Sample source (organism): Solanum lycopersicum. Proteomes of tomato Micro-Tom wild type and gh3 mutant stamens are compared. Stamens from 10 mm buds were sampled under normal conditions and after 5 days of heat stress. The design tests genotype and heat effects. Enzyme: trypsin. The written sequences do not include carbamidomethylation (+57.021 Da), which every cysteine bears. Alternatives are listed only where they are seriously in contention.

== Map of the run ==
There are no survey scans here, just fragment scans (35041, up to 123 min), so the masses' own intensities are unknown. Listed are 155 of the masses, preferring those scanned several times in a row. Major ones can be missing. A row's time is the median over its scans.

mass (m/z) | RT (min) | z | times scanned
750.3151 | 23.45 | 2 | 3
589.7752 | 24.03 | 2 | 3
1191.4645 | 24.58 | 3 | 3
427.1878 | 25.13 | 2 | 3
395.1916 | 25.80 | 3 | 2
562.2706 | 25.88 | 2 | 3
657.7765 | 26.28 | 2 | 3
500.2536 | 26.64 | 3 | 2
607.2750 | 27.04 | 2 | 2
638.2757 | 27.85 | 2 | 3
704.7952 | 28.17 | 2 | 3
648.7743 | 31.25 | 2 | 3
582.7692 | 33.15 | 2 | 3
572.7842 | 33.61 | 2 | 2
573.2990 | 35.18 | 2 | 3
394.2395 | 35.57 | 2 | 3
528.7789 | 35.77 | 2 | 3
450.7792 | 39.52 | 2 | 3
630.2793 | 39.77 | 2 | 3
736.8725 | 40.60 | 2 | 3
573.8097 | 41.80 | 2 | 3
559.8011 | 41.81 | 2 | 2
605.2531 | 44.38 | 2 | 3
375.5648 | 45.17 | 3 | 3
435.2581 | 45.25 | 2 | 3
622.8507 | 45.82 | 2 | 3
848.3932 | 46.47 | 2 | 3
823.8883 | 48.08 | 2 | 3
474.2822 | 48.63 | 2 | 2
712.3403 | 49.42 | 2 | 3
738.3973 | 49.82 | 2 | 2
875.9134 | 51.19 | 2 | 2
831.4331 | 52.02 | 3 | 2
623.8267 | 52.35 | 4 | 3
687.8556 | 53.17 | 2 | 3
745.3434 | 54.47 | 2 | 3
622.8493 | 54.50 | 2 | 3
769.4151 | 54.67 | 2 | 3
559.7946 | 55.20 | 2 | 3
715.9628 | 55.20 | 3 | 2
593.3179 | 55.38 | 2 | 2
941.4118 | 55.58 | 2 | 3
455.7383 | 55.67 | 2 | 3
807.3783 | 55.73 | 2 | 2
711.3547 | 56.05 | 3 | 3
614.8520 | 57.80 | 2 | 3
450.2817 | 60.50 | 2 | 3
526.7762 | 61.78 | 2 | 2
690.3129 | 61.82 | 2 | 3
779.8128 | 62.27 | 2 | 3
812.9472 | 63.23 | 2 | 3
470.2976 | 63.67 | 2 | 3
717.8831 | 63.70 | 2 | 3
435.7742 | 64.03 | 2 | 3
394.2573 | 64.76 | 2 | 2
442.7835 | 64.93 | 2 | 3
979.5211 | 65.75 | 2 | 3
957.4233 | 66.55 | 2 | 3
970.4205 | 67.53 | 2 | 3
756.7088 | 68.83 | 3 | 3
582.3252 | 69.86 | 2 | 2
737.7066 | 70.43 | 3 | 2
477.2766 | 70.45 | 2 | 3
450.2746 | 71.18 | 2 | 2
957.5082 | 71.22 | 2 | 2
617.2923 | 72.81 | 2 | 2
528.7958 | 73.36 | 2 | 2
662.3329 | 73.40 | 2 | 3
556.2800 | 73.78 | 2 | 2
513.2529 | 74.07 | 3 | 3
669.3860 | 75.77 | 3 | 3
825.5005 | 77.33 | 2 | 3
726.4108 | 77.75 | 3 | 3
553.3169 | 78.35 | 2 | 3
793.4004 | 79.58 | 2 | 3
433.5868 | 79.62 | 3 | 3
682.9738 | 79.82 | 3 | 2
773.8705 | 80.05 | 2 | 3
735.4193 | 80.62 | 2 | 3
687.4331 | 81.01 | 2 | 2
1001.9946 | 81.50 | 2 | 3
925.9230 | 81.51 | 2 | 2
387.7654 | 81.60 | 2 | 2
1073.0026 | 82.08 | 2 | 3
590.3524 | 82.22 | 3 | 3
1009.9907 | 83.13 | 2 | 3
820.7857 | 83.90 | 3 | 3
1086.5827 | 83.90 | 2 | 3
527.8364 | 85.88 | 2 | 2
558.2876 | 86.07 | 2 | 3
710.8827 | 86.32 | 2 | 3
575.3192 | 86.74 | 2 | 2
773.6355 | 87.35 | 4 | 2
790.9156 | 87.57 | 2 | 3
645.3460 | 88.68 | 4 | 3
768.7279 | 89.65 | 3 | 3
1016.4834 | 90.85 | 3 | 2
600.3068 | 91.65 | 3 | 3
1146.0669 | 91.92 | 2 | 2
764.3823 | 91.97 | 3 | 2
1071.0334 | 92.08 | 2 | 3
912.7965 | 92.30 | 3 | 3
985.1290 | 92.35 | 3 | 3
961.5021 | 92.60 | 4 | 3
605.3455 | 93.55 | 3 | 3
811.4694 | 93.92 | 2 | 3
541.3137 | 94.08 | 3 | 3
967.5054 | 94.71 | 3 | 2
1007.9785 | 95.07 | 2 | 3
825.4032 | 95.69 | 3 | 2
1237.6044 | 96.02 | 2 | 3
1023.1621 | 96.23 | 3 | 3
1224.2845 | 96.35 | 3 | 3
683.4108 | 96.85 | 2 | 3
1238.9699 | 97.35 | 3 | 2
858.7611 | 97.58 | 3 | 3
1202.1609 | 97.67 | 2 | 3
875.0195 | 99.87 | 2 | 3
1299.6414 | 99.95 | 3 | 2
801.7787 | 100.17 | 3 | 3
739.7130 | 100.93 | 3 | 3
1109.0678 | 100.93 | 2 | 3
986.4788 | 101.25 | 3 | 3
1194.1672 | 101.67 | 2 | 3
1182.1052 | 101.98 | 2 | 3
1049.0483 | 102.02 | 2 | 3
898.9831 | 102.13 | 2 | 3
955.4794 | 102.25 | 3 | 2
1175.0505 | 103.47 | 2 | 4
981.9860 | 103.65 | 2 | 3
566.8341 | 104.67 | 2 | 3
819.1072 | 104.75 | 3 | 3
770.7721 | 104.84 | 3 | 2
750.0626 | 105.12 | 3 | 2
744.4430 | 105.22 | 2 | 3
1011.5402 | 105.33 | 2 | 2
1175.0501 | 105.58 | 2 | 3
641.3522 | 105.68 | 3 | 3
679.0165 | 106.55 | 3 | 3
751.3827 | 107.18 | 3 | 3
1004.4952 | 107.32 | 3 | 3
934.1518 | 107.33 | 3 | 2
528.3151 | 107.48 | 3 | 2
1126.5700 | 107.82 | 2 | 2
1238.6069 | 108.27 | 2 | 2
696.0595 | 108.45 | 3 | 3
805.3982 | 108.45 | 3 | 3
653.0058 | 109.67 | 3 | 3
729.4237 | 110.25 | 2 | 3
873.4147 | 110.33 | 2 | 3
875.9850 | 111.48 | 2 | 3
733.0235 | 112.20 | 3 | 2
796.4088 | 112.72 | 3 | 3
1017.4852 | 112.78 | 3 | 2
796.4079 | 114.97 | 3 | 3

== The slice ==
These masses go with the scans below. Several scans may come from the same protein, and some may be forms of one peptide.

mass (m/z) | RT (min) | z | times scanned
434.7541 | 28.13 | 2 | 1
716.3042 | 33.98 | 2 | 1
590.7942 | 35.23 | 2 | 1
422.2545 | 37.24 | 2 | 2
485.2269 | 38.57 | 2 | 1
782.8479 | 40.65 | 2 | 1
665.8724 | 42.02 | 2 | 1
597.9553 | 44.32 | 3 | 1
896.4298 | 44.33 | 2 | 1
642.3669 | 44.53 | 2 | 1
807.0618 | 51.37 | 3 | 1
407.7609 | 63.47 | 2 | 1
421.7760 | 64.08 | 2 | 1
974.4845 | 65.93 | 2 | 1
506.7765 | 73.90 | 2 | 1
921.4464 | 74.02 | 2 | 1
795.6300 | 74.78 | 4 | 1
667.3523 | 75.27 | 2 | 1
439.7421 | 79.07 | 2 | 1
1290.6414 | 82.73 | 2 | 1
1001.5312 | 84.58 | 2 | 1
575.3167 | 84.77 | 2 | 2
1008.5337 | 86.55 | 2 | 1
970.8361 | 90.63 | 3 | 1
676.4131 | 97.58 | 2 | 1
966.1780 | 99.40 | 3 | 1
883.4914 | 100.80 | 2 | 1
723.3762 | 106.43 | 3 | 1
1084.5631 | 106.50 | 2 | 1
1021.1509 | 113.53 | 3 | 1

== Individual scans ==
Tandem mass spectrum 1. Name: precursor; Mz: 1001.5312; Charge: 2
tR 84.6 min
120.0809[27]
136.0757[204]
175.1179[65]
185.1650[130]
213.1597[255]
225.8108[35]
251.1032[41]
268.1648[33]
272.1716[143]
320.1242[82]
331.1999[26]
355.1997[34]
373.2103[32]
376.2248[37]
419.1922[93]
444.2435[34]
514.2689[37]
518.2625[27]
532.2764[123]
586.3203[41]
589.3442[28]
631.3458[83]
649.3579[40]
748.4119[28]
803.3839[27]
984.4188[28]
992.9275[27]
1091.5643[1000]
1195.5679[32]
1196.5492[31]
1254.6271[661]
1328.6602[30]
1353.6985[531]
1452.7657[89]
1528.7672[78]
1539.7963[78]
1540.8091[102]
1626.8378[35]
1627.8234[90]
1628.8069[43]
Peptide call: VLYSSVVYPQNYGFIPR (90%)
Annotated peaks: 120.0809 -> immonium F | 136.0757 -> immonium Y | 175.1179 -> y1 | 185.1650 -> a2 | 213.1597 -> b2 | 251.1032 -> int. YS | 272.1716 -> y2 | 373.2103 -> int. SSVV | 376.2248 -> b3 | 532.2764 -> b5-H2O | 589.3442 -> y5 | 631.3458 -> b6-H2O | 649.3579 -> b6 | 1091.5643 -> y9 | 1254.6271 -> y10 | 1353.6985 -> y11 | 1452.7657 -> y12 | 1539.7963 -> y13 | 1540.8091 -> y13 13C | 1626.8378 -> y14

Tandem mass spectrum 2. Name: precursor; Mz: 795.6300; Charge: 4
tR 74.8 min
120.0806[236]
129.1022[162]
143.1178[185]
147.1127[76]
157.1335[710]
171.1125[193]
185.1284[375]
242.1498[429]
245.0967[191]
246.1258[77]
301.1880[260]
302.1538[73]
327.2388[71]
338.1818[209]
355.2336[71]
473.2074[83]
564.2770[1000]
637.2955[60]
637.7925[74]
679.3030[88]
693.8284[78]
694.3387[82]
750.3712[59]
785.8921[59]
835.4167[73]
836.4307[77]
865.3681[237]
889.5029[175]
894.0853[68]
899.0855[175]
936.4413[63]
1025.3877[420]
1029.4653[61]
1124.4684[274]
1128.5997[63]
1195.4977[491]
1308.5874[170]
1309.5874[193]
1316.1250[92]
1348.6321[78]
Peptide call: AIGLMPM(ox)IDQGEKDDKIIAVCADDPEYR (50%) or AIGLM(ox)PMIDQGEKDDKIIAVCADDPEYR (40%)
Annotated peaks for the leading candidate: 143.1178 -> int. IG-CO | 157.1335 -> a2 | 171.1125 -> int. IG | 185.1284 -> b2 | 242.1498 -> b3 | 245.0967 -> int. PM(ox) | 302.1538 -> int. GLM | 327.2388 -> a4 | 338.1818 -> y2 | 355.2336 -> b4 | 473.2074 -> int. PM(ox)ID | 564.2770 -> y4 | 679.3030 -> y5 | 865.3681 -> y7 | 1124.4684 -> y9 | 1195.4977 -> y10 | 1308.5874 -> y11 | 1309.5874 -> y11 13C | 1348.6321 -> b25-NH3^2+

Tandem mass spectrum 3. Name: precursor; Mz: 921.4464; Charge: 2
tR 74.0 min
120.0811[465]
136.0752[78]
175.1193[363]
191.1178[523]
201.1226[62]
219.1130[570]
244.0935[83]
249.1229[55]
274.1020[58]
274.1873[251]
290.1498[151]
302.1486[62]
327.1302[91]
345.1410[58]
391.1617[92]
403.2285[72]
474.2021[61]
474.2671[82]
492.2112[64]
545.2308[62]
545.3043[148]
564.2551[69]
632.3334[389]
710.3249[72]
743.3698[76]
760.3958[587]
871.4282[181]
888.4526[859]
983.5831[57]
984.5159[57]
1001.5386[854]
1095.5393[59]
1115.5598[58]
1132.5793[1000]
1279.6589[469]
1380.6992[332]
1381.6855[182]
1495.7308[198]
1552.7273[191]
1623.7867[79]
Peptide call: AFAGDTFMLQQSAAEVR (99%)
Annotated peaks: 120.0811 -> immonium F | 175.1193 -> y1 | 191.1178 -> a2 | 219.1130 -> b2 | 244.0935 -> int. AGD | 249.1229 -> int. TF | 274.1020 -> int. GDT | 274.1873 -> y2 | 290.1498 -> b3 | 345.1410 -> int. AGDT | 391.1617 -> int. FAGD | 403.2285 -> y3 | 474.2671 -> y4 | 545.2308 -> b6-H2O | 545.3043 -> y5 | 632.3334 -> y6 | 743.3698 -> y7-NH3 | 760.3958 -> y7 | 871.4282 -> y8-NH3 | 888.4526 -> y8 | 984.5159 -> y9-NH3 | 1001.5386 -> y9 | 1115.5598 -> y10-NH3 | 1132.5793 -> y10 | 1279.6589 -> y11 | 1380.6992 -> y12 | 1495.7308 -> y13 | 1552.7273 -> y14 | 1623.7867 -> y15

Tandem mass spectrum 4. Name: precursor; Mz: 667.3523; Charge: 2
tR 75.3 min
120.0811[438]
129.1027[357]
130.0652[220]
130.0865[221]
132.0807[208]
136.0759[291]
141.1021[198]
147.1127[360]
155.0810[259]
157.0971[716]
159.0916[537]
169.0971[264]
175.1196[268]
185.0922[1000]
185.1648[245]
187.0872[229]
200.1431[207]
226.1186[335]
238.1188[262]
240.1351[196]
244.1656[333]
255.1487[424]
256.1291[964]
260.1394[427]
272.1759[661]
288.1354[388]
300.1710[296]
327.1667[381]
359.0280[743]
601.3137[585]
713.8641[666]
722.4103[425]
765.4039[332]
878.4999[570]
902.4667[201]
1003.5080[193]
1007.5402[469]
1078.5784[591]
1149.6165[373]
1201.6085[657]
Peptide call: SPAAEGVFTDLVK (99%)
Annotated peaks: 120.0811 -> immonium F | 129.1027 -> y1-H2O | 130.0865 -> y1-NH3 | 141.1021 -> int. PA-CO | 147.1127 -> y1 | 157.0971 -> a2 | 169.0971 -> int. PA | 185.0922 -> b2 | 238.1188 -> b3-H2O | 240.1351 -> int. PAA | 256.1291 -> b3 | 327.1667 -> b4 | 722.4103 -> y6 | 878.4999 -> y8 | 1007.5402 -> y9 | 1078.5784 -> y10 | 1149.6165 -> y11

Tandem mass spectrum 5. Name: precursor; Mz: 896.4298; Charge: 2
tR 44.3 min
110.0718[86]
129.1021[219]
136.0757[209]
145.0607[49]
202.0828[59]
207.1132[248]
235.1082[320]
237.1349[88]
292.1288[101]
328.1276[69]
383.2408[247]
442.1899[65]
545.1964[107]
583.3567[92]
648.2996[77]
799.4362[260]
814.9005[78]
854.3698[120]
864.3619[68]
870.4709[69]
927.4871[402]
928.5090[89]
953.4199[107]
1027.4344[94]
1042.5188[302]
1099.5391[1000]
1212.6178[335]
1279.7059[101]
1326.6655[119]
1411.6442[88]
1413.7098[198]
Peptide call: YAGSSNLGDGASESLHVK (99%)
Annotated peaks: 110.0718 -> immonium H | 129.1021 -> y1-H2O | 136.0757 -> immonium Y | 145.0607 -> int. GS | 202.0828 -> int. SN | 207.1132 -> a2 | 235.1082 -> b2 | 237.1349 -> int. HV | 292.1288 -> b3 | 383.2408 -> y3 | 583.3567 -> y5 | 799.4362 -> y7 | 814.9005 -> y17^2+ | 870.4709 -> y8 | 927.4871 -> y9 | 1042.5188 -> y10 | 1099.5391 -> y11 | 1212.6178 -> y12 | 1326.6655 -> y13 | 1413.7098 -> y14

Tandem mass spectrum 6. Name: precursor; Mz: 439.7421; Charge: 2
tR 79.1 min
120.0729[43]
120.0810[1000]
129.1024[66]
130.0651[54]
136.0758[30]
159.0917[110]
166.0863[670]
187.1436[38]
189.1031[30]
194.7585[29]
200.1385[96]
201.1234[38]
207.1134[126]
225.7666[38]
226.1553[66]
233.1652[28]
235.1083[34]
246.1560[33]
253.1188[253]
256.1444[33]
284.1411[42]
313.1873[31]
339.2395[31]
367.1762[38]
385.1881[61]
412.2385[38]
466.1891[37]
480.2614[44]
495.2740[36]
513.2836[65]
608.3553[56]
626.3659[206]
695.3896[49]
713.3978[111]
Peptide call: KPWTLSF (98%)
Annotated peaks: 120.0810 -> immonium F | 159.0917 -> immonium W | 166.0863 -> y1 | 201.1234 -> int. LS | 226.1553 -> b2 | 235.1083 -> y2-H2O | 253.1188 -> y2 | 256.1444 -> int. PW-CO | 284.1411 -> int. PW | 367.1762 -> int. PWT-H2O | 385.1881 -> int. PWT | 412.2385 -> b3 | 495.2740 -> b4-H2O | 513.2836 -> b4 | 608.3553 -> b5-H2O | 626.3659 -> b5 | 695.3896 -> b6-H2O | 713.3978 -> b6

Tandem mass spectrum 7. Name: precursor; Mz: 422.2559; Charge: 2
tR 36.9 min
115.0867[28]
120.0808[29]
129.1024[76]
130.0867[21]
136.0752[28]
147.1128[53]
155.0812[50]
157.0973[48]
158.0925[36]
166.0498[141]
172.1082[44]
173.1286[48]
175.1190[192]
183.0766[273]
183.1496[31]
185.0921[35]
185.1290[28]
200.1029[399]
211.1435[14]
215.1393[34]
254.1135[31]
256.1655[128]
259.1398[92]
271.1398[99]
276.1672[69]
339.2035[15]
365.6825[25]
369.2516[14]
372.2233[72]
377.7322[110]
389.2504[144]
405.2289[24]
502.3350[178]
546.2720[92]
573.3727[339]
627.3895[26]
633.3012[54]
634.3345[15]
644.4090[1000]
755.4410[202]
Peptide call: AQAALLTR (99%)
Annotated peaks: 158.0925 -> y1-NH3 | 172.1082 -> a2 | 175.1190 -> y1 | 183.0766 -> b2-NH3 | 185.1290 -> int. AL | 200.1029 -> b2 | 215.1393 -> int. LT | 254.1135 -> b3-NH3 | 256.1655 -> int. AAL | 259.1398 -> y2-NH3 | 271.1398 -> b3 | 276.1672 -> y2 | 369.2516 -> int. AALL | 372.2233 -> y3-NH3 | 377.7322 -> y7-H2O^2+ | 389.2504 -> y3 | 502.3350 -> y4 | 573.3727 -> y5 | 644.4090 -> y6 | 755.4410 -> y7-NH3

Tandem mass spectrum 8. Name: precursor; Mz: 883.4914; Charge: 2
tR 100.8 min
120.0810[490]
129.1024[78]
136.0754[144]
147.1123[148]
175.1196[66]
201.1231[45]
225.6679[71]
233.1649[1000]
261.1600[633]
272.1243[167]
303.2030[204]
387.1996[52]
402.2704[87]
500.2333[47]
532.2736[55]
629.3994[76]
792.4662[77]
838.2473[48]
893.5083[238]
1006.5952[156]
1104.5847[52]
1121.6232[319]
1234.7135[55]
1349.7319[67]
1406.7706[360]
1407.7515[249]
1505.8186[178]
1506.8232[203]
Peptide call: FIVGDLDLTYNLVGVK (99%)
Annotated peaks: 120.0810 -> immonium F | 129.1024 -> y1-H2O | 136.0754 -> immonium Y | 147.1123 -> y1 | 233.1649 -> a2 | 261.1600 -> b2 | 272.1243 -> int. VGD | 303.2030 -> y3 | 402.2704 -> y4 | 532.2736 -> b5 | 629.3994 -> y6 | 792.4662 -> y7 | 893.5083 -> y8 | 1006.5952 -> y9 | 1104.5847 -> y10-NH3 | 1121.6232 -> y10 | 1234.7135 -> y11 | 1349.7319 -> y12 | 1406.7706 -> y13 | 1505.8186 -> y14 | 1506.8232 -> y14 13C

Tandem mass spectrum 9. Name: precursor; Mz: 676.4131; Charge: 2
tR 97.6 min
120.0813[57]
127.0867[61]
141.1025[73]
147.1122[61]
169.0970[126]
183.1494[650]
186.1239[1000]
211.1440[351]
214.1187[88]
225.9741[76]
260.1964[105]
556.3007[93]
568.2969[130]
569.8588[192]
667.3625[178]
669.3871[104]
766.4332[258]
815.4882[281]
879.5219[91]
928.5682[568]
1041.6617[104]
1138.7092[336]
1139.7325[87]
Peptide call: NVPLLEDVVILK (99%)
Annotated peaks: 147.1122 -> y1 | 183.1494 -> int. PL-CO | 186.1239 -> a2 | 211.1440 -> int. PL | 214.1187 -> b2 | 260.1964 -> y2 | 568.2969 -> int. PLLED | 569.8588 -> y10^2+ | 667.3625 -> int. PLLEDV | 815.4882 -> y7 | 928.5682 -> y8 | 1041.6617 -> y9 | 1138.7092 -> y10

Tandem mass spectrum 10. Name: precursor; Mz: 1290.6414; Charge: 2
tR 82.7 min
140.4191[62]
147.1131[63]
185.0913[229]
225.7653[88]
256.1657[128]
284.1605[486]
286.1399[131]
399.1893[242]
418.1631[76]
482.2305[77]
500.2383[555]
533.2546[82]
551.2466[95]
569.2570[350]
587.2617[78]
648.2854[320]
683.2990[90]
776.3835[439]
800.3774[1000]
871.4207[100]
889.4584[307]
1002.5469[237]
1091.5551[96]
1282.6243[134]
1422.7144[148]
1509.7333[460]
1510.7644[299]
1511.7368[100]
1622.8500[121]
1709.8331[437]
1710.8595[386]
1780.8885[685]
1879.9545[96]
Peptide call: no confident match

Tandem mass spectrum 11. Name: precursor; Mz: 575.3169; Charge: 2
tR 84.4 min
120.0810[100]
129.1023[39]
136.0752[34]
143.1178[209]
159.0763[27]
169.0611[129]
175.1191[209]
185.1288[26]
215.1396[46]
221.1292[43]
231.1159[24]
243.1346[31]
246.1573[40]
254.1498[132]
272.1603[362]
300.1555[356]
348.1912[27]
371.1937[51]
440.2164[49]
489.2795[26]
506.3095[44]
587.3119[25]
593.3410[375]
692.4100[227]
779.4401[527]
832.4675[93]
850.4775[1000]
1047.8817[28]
Peptide call: (ac)-SGIASVSFLAR (99%)
Annotated peaks: 120.0810 -> immonium F | 159.0763 -> a2 | 169.0611 -> b2-H2O | 175.1191 -> y1 | 185.1288 -> int. IA | 246.1573 -> y2 | 272.1603 -> a3 | 300.1555 -> b3 | 348.1912 -> int. SFL | 371.1937 -> b4 | 440.2164 -> b5-H2O | 489.2795 -> y4-NH3 | 506.3095 -> y4 | 593.3410 -> y5 | 692.4100 -> y6 | 779.4401 -> y7 | 832.4675 -> y8-H2O | 850.4775 -> y8

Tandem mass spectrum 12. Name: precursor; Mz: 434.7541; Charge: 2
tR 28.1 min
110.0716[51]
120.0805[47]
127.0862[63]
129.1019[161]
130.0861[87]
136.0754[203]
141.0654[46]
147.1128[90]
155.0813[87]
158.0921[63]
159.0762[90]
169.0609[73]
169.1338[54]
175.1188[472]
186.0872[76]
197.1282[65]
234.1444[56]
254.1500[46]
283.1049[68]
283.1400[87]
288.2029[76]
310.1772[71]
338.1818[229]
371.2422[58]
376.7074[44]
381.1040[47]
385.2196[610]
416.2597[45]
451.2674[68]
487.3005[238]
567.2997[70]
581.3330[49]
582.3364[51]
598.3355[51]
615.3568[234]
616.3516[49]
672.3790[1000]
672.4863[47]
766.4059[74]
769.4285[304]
Peptide call: VPGQAQIR (99%)
Annotated peaks: 127.0862 -> int. PG-CO | 155.0813 -> int. PG | 158.0921 -> y1-NH3 | 169.1338 -> a2 | 175.1188 -> y1 | 186.0872 -> int. GQ | 197.1282 -> b2 | 254.1500 -> b3 | 283.1400 -> int. PGQ | 288.2029 -> y2 | 376.7074 -> y7-NH3^2+ | 385.2196 -> y7^2+ | 416.2597 -> y3 | 487.3005 -> y4 | 598.3355 -> y5-NH3 | 615.3568 -> y5 | 672.3790 -> y6 | 769.4285 -> y7

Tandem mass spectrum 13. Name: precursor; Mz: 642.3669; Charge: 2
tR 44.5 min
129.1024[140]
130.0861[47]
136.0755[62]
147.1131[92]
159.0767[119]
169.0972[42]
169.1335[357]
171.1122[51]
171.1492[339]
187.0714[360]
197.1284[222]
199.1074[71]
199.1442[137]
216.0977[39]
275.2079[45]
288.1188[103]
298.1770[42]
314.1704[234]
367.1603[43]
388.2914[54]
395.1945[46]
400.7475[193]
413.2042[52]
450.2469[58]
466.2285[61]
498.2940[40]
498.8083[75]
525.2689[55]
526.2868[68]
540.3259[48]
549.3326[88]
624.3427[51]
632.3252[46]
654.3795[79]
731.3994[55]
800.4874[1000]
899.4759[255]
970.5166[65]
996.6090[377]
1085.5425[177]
Peptide call: no peptide assigned

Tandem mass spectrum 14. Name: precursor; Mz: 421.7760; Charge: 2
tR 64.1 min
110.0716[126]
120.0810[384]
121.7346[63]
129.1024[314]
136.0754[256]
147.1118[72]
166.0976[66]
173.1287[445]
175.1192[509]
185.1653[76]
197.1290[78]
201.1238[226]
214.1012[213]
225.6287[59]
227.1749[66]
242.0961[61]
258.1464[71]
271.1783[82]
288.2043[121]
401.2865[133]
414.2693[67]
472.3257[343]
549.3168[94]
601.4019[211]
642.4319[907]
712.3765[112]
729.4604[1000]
Peptide call: LSGLAIIR (99%)
Annotated peaks: 173.1287 -> a2 | 175.1192 -> y1 | 201.1238 -> b2 | 227.1749 -> int. II | 258.1464 -> b3 | 271.1783 -> y2-NH3 | 288.2043 -> y2 | 401.2865 -> y3 | 472.3257 -> y4 | 642.4319 -> y6 | 729.4604 -> y7

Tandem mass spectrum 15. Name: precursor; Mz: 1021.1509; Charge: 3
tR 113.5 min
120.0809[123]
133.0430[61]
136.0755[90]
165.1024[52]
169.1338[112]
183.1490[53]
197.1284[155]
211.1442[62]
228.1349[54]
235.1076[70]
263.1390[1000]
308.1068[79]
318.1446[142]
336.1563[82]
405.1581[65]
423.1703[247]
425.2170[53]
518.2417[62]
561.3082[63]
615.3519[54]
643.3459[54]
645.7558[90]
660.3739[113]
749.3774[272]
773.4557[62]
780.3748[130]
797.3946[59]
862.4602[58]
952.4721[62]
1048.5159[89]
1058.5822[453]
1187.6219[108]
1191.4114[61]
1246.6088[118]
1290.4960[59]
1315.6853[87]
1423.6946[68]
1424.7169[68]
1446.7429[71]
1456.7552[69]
Peptide call: TLCEDNDPMDVLVLMQEPVLPGCFLR (90%)
Annotated peaks: 120.0809 -> immonium F | 133.0430 -> immonium C(cam) | 197.1284 -> b2-H2O | 749.3774 -> y6 | 862.4602 -> y7 | 1058.5822 -> y9 | 1187.6219 -> y10 | 1290.4960 -> b11 | 1315.6853 -> y11

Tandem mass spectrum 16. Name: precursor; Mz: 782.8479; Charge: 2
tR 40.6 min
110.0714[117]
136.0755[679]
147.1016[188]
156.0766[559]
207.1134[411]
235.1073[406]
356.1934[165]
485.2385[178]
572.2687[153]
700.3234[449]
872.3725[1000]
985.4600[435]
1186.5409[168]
Relative to scan 5, this peptide measures about 227.16 Da lighter. Recurring here: that scan's b2. Shifted by that mass: that scan's y3 to 156.0766 (y1 here), y5 to 356.1934 (y3 here), y7 to 572.2687 (y5 here), y9 to 700.3234 (y7 here), y11 to 872.3725 (y9 here).
Peptide call: YAGSSNLGDGASESLH (99%)
Annotated peaks: 110.0714 -> immonium H | 136.0755 -> immonium Y | 156.0766 -> y1 | 207.1134 -> a2 | 235.1073 -> b2 | 356.1934 -> y3 | 485.2385 -> y4 | 572.2687 -> y5 | 700.3234 -> y7 | 872.3725 -> y9 | 985.4600 -> y10 | 1186.5409 -> y12

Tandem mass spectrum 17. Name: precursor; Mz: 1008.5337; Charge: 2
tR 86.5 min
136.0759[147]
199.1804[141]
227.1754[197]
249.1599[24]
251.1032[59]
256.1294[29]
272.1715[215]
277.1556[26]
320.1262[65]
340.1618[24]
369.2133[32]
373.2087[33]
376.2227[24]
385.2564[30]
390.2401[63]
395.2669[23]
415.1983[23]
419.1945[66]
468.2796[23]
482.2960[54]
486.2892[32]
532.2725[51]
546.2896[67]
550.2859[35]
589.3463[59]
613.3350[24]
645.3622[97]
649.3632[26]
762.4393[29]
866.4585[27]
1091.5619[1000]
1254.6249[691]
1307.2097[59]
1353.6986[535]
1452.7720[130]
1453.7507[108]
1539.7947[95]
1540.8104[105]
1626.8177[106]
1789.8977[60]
Peptide call: ILYSSVVYPQNYGFIPR (99%)
Annotated peaks: 136.0759 -> immonium Y | 199.1804 -> a2 | 227.1754 -> b2 | 249.1599 -> int. LY-CO | 251.1032 -> int. YS | 272.1715 -> y2 | 277.1556 -> int. LY | 340.1618 -> int. PQN | 373.2087 -> int. SSVV | 385.2564 -> y3 | 390.2401 -> b3 | 546.2896 -> y9^2+ | 589.3463 -> y5 | 645.3622 -> b6-H2O | 762.4393 -> b7 | 866.4585 -> y7 | 1091.5619 -> y9 | 1254.6249 -> y10 | 1353.6986 -> y11 | 1452.7720 -> y12 | 1539.7947 -> y13 | 1540.8104 -> y13 13C | 1626.8177 -> y14 | 1789.8977 -> y15

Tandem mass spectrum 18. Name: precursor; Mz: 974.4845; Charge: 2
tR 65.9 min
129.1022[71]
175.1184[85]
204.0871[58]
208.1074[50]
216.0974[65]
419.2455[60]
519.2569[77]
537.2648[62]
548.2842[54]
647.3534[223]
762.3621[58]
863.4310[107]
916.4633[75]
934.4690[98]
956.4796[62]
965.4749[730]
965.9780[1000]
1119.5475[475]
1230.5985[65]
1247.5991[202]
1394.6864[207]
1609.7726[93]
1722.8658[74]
Peptide call: QPISQFQGQATDVEIMR (99%)
Annotated peaks: 175.1184 -> y1 | 208.1074 -> b2-H2O | 216.0974 -> int. SQ | 419.2455 -> y3 | 537.2648 -> b5-NH3 | 548.2842 -> y4 | 647.3534 -> y5 | 863.4310 -> y7 | 916.4633 -> y8-H2O | 934.4690 -> y8 | 965.4749 -> precursor-H2O^2+ | 965.9780 -> precursor-NH3^2+ | 1119.5475 -> y10 | 1230.5985 -> y11-NH3 | 1247.5991 -> y11 | 1394.6864 -> y12 | 1609.7726 -> y14 | 1722.8658 -> y15

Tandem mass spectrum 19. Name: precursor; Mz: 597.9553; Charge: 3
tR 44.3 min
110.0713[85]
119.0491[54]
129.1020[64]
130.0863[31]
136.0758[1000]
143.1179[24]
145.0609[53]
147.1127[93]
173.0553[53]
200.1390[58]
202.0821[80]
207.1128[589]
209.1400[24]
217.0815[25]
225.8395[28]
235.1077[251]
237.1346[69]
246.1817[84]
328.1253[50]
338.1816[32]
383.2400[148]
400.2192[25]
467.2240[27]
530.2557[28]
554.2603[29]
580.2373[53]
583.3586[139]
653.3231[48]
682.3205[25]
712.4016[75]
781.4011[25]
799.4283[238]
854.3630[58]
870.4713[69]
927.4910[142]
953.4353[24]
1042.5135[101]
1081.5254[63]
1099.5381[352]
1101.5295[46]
The same neutral mass as scan 5, at another charge and at about the same time. The peaks in common include that scan's b2, y3, y5, y7, y8, y9, y10 and y11.
Peptide call: YAGSSNLGDGASESLHVK (99%)
Annotated peaks: 110.0713 -> immonium H | 129.1020 -> y1-H2O | 130.0863 -> y1-NH3 | 136.0758 -> immonium Y | 145.0609 -> int. GS | 147.1127 -> y1 | 173.0553 -> int. GD | 202.0821 -> int. SN | 207.1128 -> a2 | 209.1400 -> int. HV-CO | 217.0815 -> int. SE | 235.1077 -> b2 | 237.1346 -> int. HV | 246.1817 -> y2 | 338.1816 -> int. SLH | 383.2400 -> y3 | 400.2192 -> y7^2+ | 467.2240 -> int. ESLH | 580.2373 -> b6 | 583.3586 -> y5 | 712.4016 -> y6 | 799.4283 -> y7 | 870.4713 -> y8 | 927.4910 -> y9 | 1042.5135 -> y10 | 1081.5254 -> y11-H2O | 1099.5381 -> y11

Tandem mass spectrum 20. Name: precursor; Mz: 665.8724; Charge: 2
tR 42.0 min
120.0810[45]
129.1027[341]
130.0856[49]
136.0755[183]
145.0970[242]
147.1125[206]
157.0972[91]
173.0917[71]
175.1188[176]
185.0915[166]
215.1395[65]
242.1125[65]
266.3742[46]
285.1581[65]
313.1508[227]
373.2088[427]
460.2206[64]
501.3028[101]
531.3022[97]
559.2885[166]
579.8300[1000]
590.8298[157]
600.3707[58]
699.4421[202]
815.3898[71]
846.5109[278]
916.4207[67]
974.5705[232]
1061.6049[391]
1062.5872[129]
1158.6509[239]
Peptide call: ATPSGAFVVKPEK (99%)
Annotated peaks: 120.0810 -> immonium F | 129.1027 -> y1-H2O | 130.0856 -> y1-NH3 | 145.0970 -> a2 | 147.1125 -> y1 | 157.0972 -> int. PS-CO | 173.0917 -> b2 | 185.0915 -> int. PS | 242.1125 -> int. PSG | 313.1508 -> int. PSGA | 373.2088 -> y3 | 460.2206 -> int. PSGAF | 501.3028 -> y4 | 531.3022 -> y10^2+ | 559.2885 -> int. PSGAFV | 579.8300 -> y11^2+ | 600.3707 -> y5 | 699.4421 -> y6 | 846.5109 -> y7 | 974.5705 -> y9 | 1061.6049 -> y10 | 1158.6509 -> y11

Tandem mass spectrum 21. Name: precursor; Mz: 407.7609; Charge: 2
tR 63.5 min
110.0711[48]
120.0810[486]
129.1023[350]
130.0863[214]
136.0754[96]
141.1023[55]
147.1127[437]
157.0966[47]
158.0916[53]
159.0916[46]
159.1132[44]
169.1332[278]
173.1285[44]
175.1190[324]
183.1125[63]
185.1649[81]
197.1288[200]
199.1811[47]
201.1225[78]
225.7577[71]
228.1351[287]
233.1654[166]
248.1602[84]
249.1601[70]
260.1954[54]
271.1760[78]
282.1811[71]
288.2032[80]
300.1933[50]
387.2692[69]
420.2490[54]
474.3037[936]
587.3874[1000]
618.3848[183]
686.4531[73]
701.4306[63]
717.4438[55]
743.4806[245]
Peptide call: AGVLSVLR (99%)
Annotated peaks: 129.1023 -> int. GV-CO | 157.0966 -> int. GV | 158.0916 -> y1-NH3 | 173.1285 -> int. LS-CO | 175.1190 -> y1 | 183.1125 -> int. LS-H2O | 201.1225 -> int. LS | 228.1351 -> b3 | 271.1760 -> y2-NH3 | 282.1811 -> int. VLS-H2O | 288.2032 -> y2 | 300.1933 -> int. VLS | 387.2692 -> y3 | 474.3037 -> y4 | 587.3874 -> y5 | 686.4531 -> y6 | 743.4806 -> y7

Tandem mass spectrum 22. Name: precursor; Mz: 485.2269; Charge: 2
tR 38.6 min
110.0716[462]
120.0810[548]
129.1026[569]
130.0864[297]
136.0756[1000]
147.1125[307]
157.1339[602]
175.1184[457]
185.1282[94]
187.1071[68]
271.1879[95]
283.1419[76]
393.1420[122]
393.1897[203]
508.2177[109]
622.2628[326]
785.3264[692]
Peptide call: ALYNDMSR (99%)
Annotated peaks: 136.0756 -> immonium Y | 157.1339 -> a2 | 175.1184 -> y1 | 185.1282 -> b2 | 393.1420 -> int. YND | 393.1897 -> y3 | 508.2177 -> y4 | 622.2628 -> y5 | 785.3264 -> y6

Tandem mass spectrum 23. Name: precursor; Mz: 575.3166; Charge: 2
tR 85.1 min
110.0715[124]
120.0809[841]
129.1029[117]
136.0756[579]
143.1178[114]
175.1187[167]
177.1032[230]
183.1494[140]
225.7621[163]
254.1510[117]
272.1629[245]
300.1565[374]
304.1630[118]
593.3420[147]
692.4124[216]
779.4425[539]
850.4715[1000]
The same precursor as scan 11. Shared peaks include scan 11's b3, y1, y5, y6, y7 and y8.
Peptide call: (ac)-SGIASVSFLAR (99%)
Annotated peaks: 120.0809 -> immonium F | 175.1187 -> y1 | 272.1629 -> a3 | 300.1565 -> b3 | 593.3420 -> y5 | 692.4124 -> y6 | 779.4425 -> y7 | 850.4715 -> y8

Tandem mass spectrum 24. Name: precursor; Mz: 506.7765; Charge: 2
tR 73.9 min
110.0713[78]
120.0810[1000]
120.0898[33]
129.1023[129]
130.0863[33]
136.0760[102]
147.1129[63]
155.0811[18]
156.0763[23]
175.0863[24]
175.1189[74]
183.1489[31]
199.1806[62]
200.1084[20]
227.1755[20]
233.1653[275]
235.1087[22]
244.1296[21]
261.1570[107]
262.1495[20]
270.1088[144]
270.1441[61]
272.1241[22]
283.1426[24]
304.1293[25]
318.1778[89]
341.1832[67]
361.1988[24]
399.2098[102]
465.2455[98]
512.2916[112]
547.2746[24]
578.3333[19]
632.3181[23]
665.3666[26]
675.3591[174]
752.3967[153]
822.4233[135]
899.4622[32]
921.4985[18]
Peptide call: LFSSLFGNK (99%)
Annotated peaks: 120.0810 -> immonium F | 129.1023 -> y1-H2O | 130.0863 -> y1-NH3 | 147.1129 -> y1 | 233.1653 -> a2 | 235.1087 -> int. FS | 244.1296 -> y2-NH3 | 261.1570 -> b2 | 318.1778 -> y3 | 465.2455 -> y4 | 578.3333 -> y5 | 665.3666 -> y6 | 752.3967 -> b7 | 899.4622 -> y8

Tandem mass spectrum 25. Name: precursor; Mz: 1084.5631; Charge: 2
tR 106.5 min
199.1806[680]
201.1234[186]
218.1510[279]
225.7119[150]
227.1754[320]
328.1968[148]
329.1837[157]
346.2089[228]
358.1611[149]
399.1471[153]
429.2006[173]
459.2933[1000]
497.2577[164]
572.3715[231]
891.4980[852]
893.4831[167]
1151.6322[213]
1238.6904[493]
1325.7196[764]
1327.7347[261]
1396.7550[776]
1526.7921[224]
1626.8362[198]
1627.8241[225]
Peptide call: LLEDATEASSFISTMIIQAK (99%)
Annotated peaks: 199.1806 -> a2 | 201.1234 -> y2-NH3 | 218.1510 -> y2 | 227.1754 -> b2 | 328.1968 -> y3-H2O | 329.1837 -> y3-NH3 | 346.2089 -> y3 | 358.1611 -> int. LED | 429.2006 -> int. LEDA | 459.2933 -> y4 | 572.3715 -> y5 | 891.4980 -> y8 | 1151.6322 -> y10 | 1238.6904 -> y11 | 1325.7196 -> y12 | 1396.7550 -> y13 | 1626.8362 -> y15

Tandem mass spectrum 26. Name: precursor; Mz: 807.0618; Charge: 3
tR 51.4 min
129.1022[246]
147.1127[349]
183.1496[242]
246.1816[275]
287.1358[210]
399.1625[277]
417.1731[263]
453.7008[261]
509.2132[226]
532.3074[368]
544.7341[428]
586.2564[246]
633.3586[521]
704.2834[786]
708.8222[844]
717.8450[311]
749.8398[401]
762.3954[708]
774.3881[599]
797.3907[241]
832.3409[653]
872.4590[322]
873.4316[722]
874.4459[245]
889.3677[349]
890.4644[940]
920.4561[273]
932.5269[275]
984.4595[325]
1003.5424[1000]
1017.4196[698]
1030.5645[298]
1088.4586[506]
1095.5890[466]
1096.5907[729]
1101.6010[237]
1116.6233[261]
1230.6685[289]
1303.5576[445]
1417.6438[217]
Peptide call: RDESTDQGQATNLIQETGTQVK (99%)
Annotated peaks: 129.1022 -> y1-H2O | 147.1127 -> y1 | 246.1816 -> y2 | 287.1358 -> int. ATN | 509.2132 -> b9^2+ | 532.3074 -> y5 | 544.7341 -> b10^2+ | 586.2564 -> b11-H2O^2+ | 633.3586 -> y6 | 704.2834 -> b6 | 708.8222 -> b13^2+ | 762.3954 -> y7 | 832.3409 -> b7 | 872.4590 -> y8-H2O | 873.4316 -> y8-NH3 | 889.3677 -> b8 | 890.4644 -> y8 | 1003.5424 -> y9 | 1017.4196 -> b9 | 1088.4586 -> b10 | 1116.6233 -> y10 | 1230.6685 -> y11 | 1303.5576 -> b12

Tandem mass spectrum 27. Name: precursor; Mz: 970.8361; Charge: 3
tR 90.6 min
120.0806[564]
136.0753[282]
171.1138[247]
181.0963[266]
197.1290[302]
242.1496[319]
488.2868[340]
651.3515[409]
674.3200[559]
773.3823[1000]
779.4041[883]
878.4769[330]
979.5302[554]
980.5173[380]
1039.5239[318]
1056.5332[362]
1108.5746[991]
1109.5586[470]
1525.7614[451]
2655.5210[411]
Peptide call: LQM(ox)GEVVSTIPTIGFNVETVQYNNIK (90%)
Annotated peaks: 120.0806 -> immonium F | 136.0753 -> immonium Y | 171.1138 -> int. IG | 242.1496 -> b2 | 488.2868 -> y4 | 651.3515 -> y5 | 674.3200 -> b6 | 773.3823 -> b7 | 779.4041 -> y6 | 878.4769 -> y7 | 979.5302 -> y8 | 1056.5332 -> b10-H2O | 1108.5746 -> y9 | 1525.7614 -> y13

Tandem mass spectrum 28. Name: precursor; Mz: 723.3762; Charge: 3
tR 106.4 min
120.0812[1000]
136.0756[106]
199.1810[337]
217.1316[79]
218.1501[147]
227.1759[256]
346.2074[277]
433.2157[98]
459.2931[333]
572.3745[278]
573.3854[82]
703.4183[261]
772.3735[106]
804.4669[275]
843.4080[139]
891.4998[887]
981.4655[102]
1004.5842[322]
The same neutral mass as scan 25, in a different charge state and at about the same time. Recurring here: scan 25's b2, y2, y3, y4, y5 and y8.
Peptide call: LLEDATEASSFISTMIIQAK (99%)
Annotated peaks: 120.0812 -> immonium F | 199.1810 -> a2 | 218.1501 -> y2 | 227.1759 -> b2 | 346.2074 -> y3 | 433.2157 -> int. ISTM | 459.2931 -> y4 | 572.3745 -> y5 | 703.4183 -> y6 | 772.3735 -> b7 | 804.4669 -> y7 | 843.4080 -> b8 | 891.4998 -> y8 | 1004.5842 -> y9

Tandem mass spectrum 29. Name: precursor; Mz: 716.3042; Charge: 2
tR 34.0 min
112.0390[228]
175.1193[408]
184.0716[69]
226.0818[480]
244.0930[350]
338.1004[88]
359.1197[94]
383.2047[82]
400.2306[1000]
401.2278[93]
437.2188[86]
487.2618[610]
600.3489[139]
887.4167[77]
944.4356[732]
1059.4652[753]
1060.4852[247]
Peptide call: (ac)-SNEDGGDDLSPQR (99%)
Annotated peaks: 175.1193 -> y1 | 226.0818 -> b2-H2O | 244.0930 -> b2 | 359.1197 -> int. NED | 383.2047 -> y3-NH3 | 400.2306 -> y3 | 487.2618 -> y4 | 600.3489 -> y5 | 887.4167 -> y8 | 944.4356 -> y9 | 1059.4652 -> y10

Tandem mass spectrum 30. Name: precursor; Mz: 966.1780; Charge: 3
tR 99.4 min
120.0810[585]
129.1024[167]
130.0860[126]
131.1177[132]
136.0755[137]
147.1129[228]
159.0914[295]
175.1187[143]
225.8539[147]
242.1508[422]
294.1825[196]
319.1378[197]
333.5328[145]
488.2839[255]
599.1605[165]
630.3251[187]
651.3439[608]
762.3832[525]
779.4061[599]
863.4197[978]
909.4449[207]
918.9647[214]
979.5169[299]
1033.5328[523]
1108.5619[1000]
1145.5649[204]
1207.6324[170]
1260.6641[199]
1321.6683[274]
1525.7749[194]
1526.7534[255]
Peptide call: LQMGEVVSTIPTIGFNVETVQYNNIK selected as M+2 (90%)
Annotated peaks: 120.0810 -> immonium F | 129.1024 -> y1-H2O | 130.0860 -> y1-NH3 | 136.0755 -> immonium Y | 147.1129 -> y1 | 242.1508 -> b2 | 319.1378 -> int. GFN | 488.2839 -> y4 | 630.3251 -> int. PTIGFN | 651.3439 -> y5 | 762.3832 -> y6-NH3 | 779.4061 -> y6 | 918.9647 -> y16^2+ | 979.5169 -> y8 | 1108.5619 -> y9 | 1207.6324 -> y10 | 1321.6683 -> y11 | 1525.7749 -> y13

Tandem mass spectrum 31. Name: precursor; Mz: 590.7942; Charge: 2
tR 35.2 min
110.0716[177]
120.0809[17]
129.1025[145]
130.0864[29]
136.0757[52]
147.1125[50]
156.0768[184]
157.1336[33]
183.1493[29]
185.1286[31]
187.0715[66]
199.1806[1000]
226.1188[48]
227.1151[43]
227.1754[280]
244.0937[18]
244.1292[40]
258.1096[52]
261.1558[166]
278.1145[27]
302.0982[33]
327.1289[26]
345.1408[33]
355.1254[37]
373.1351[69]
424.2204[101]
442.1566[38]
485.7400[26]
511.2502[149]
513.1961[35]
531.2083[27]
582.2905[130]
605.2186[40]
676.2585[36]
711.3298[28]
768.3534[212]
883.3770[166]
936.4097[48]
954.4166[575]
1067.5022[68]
Peptide call: LIADGEASYNK (99%)
Annotated peaks: 129.1025 -> y1-H2O | 130.0864 -> y1-NH3 | 136.0757 -> immonium Y | 147.1125 -> y1 | 157.1336 -> int. IA-CO | 185.1286 -> int. IA | 187.0715 -> int. AD | 199.1806 -> a2 | 227.1754 -> b2 | 244.0937 -> int. ADG | 244.1292 -> y2-NH3 | 258.1096 -> int. GEA | 261.1558 -> y2 | 278.1145 -> int. YN | 302.0982 -> int. DGE | 345.1408 -> int. GEAS | 373.1351 -> int. ADGE | 424.2204 -> y3 | 511.2502 -> y4 | 582.2905 -> y5 | 711.3298 -> y6 | 768.3534 -> y7 | 883.3770 -> y8 | 936.4097 -> y9-H2O | 954.4166 -> y9 | 1067.5022 -> y10

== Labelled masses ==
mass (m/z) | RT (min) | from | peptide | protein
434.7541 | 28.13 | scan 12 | VPGQAQIR | Uncharacterized protein (A0A3Q7JAF2)
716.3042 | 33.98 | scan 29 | (ac)-SNEDGGDDLSPQR | inorganic diphosphatase (A0A3Q7JAR0)
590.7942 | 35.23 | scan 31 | LIADGEASYNK | NADH dehydrogenase [ubiquinone] 1 beta subcomplex subunit 9 (A0A3Q7ETU1)
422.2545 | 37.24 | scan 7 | AQAALLTR | Fructose-bisphosphate aldolase (A0A3Q7ILY0)
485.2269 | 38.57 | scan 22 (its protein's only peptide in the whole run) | ALYNDMSR | PLAC8 family protein (A0A3Q7IDC1) (rests on one peptide)
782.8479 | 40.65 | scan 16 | YAGSSNLGDGASESLH | Fructose-bisphosphate aldolase (A0A3Q7ILY0)
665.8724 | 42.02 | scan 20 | ATPSGAFVVKPEK | Complex 1 LYR protein domain-containing protein (A0A3Q7I7D6)
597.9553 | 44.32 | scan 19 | YAGSSNLGDGASESLHVK | Fructose-bisphosphate aldolase (A0A3Q7ILY0)
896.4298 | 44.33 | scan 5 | YAGSSNLGDGASESLHVK | Fructose-bisphosphate aldolase (A0A3Q7ILY0)
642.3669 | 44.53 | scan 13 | unassigned | -
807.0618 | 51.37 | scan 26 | RDESTDQGQATNLIQETGTQVK | Uncharacterized protein (A0A3Q7JAF2)
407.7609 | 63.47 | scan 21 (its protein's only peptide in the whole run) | AGVLSVLR | Very-long-chain (3R)-3-hydroxyacyl-CoA dehydratase (A0A3Q7FXM3) (rests on one peptide)
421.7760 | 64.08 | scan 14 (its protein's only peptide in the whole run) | LSGLAIIR | Uncharacterized protein (A0A3Q7GBZ1) (rests on one peptide)
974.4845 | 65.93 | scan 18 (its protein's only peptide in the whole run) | QPISQFQGQATDVEIMR | ATP-dependent Clp protease proteolytic subunit (A0A3Q7HUG2) (rests on one peptide)
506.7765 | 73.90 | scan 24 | LFSSLFGNK | ADP-ribosylation factor 1 (A0A3Q7H6L5)
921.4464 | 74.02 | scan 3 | AFAGDTFMLQQSAAEVR | Complex 1 LYR protein domain-containing protein (A0A3Q7I7D6)
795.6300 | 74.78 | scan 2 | AIGLMPM(ox)IDQGEKDDKIIAVCADDPEYR (site uncertain) | inorganic diphosphatase (A0A3Q7JAR0)
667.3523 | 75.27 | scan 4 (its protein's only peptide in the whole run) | SPAAEGVFTDLVK | acid phosphatase (A0A3Q7IZZ0) (rests on one peptide)
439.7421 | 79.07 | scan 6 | KPWTLSF | Fructose-bisphosphate aldolase (A0A3Q7ILY0)
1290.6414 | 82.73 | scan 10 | unassigned | -
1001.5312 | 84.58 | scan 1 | VLYSSVVYPQNYGFIPR | a variant or close relative of inorganic diphosphatase (A0A3Q7JAR0)
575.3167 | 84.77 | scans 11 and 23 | (ac)-SGIASVSFLAR | NADH dehydrogenase [ubiquinone] 1 beta subcomplex subunit 9 (A0A3Q7ETU1)
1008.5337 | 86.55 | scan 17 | ILYSSVVYPQNYGFIPR | inorganic diphosphatase (A0A3Q7JAR0)
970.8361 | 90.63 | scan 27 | LQM(ox)GEVVSTIPTIGFNVETVQYNNIK | ADP-ribosylation factor 1 (A0A3Q7H6L5)
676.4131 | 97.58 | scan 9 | NVPLLEDVVILK | soluble epoxide hydrolase (A0A3Q7EFY6)
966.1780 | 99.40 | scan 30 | LQMGEVVSTIPTIGFNVETVQYNNIK selected as M+2 | ADP-ribosylation factor 1 (A0A3Q7H6L5)
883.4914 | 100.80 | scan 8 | FIVGDLDLTYNLVGVK | soluble epoxide hydrolase (A0A3Q7EFY6)
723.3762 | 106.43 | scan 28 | LLEDATEASSFISTMIIQAK | Complex 1 LYR protein domain-containing protein (A0A3Q7I7D6)
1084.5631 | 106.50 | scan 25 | LLEDATEASSFISTMIIQAK | Complex 1 LYR protein domain-containing protein (A0A3Q7I7D6)
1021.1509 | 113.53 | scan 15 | TLCEDNDPMDVLVLMQEPVLPGCFLR | inorganic diphosphatase (A0A3Q7JAR0)

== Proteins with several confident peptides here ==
- Scans 1, 2, 15, 17 and 29: 5 peptides of inorganic diphosphatase (LOC101249338, A0A3Q7JAR0) or of its close relatives.
- Scans 3, 20, 25 and 28: 3 peptides of Complex 1 LYR protein domain-containing protein (LOC101246960, A0A3Q7I7D6). These scans cover residues 23-39 and 57-89 of its 108 residues.
- Scans 5, 6, 7, 16 and 19: 4 peptides of Fructose-bisphosphate aldolase (A0A3Q7ILY0). These scans cover residues 286-292, 316-323 and 335-352 of its 356 residues.
- Scans 8 and 9: 2 peptides of soluble epoxide hydrolase (LOC101260173, A0A3Q7EFY6). These scans cover residues 255-270 and 281-292 of its 325 residues.
- Scans 11, 23 and 31: 2 peptides of NADH dehydrogenase [ubiquinone] 1 beta subcomplex subunit 9 (A0A3Q7ETU1). These scans cover residues 2-12 and 53-63 of its 131 residues.
- Scans 12 and 26: 2 peptides of Uncharacterized protein (LOC109119152, A0A3Q7JAF2). These scans cover residues 12-41 of its 145 residues.
- Scans 24, 27 and 30: 2 peptides of ADP-ribosylation factor 1 (LOC101266344, A0A3Q7H6L5). These scans cover residues 8-16 and 37-62 of its 182 residues.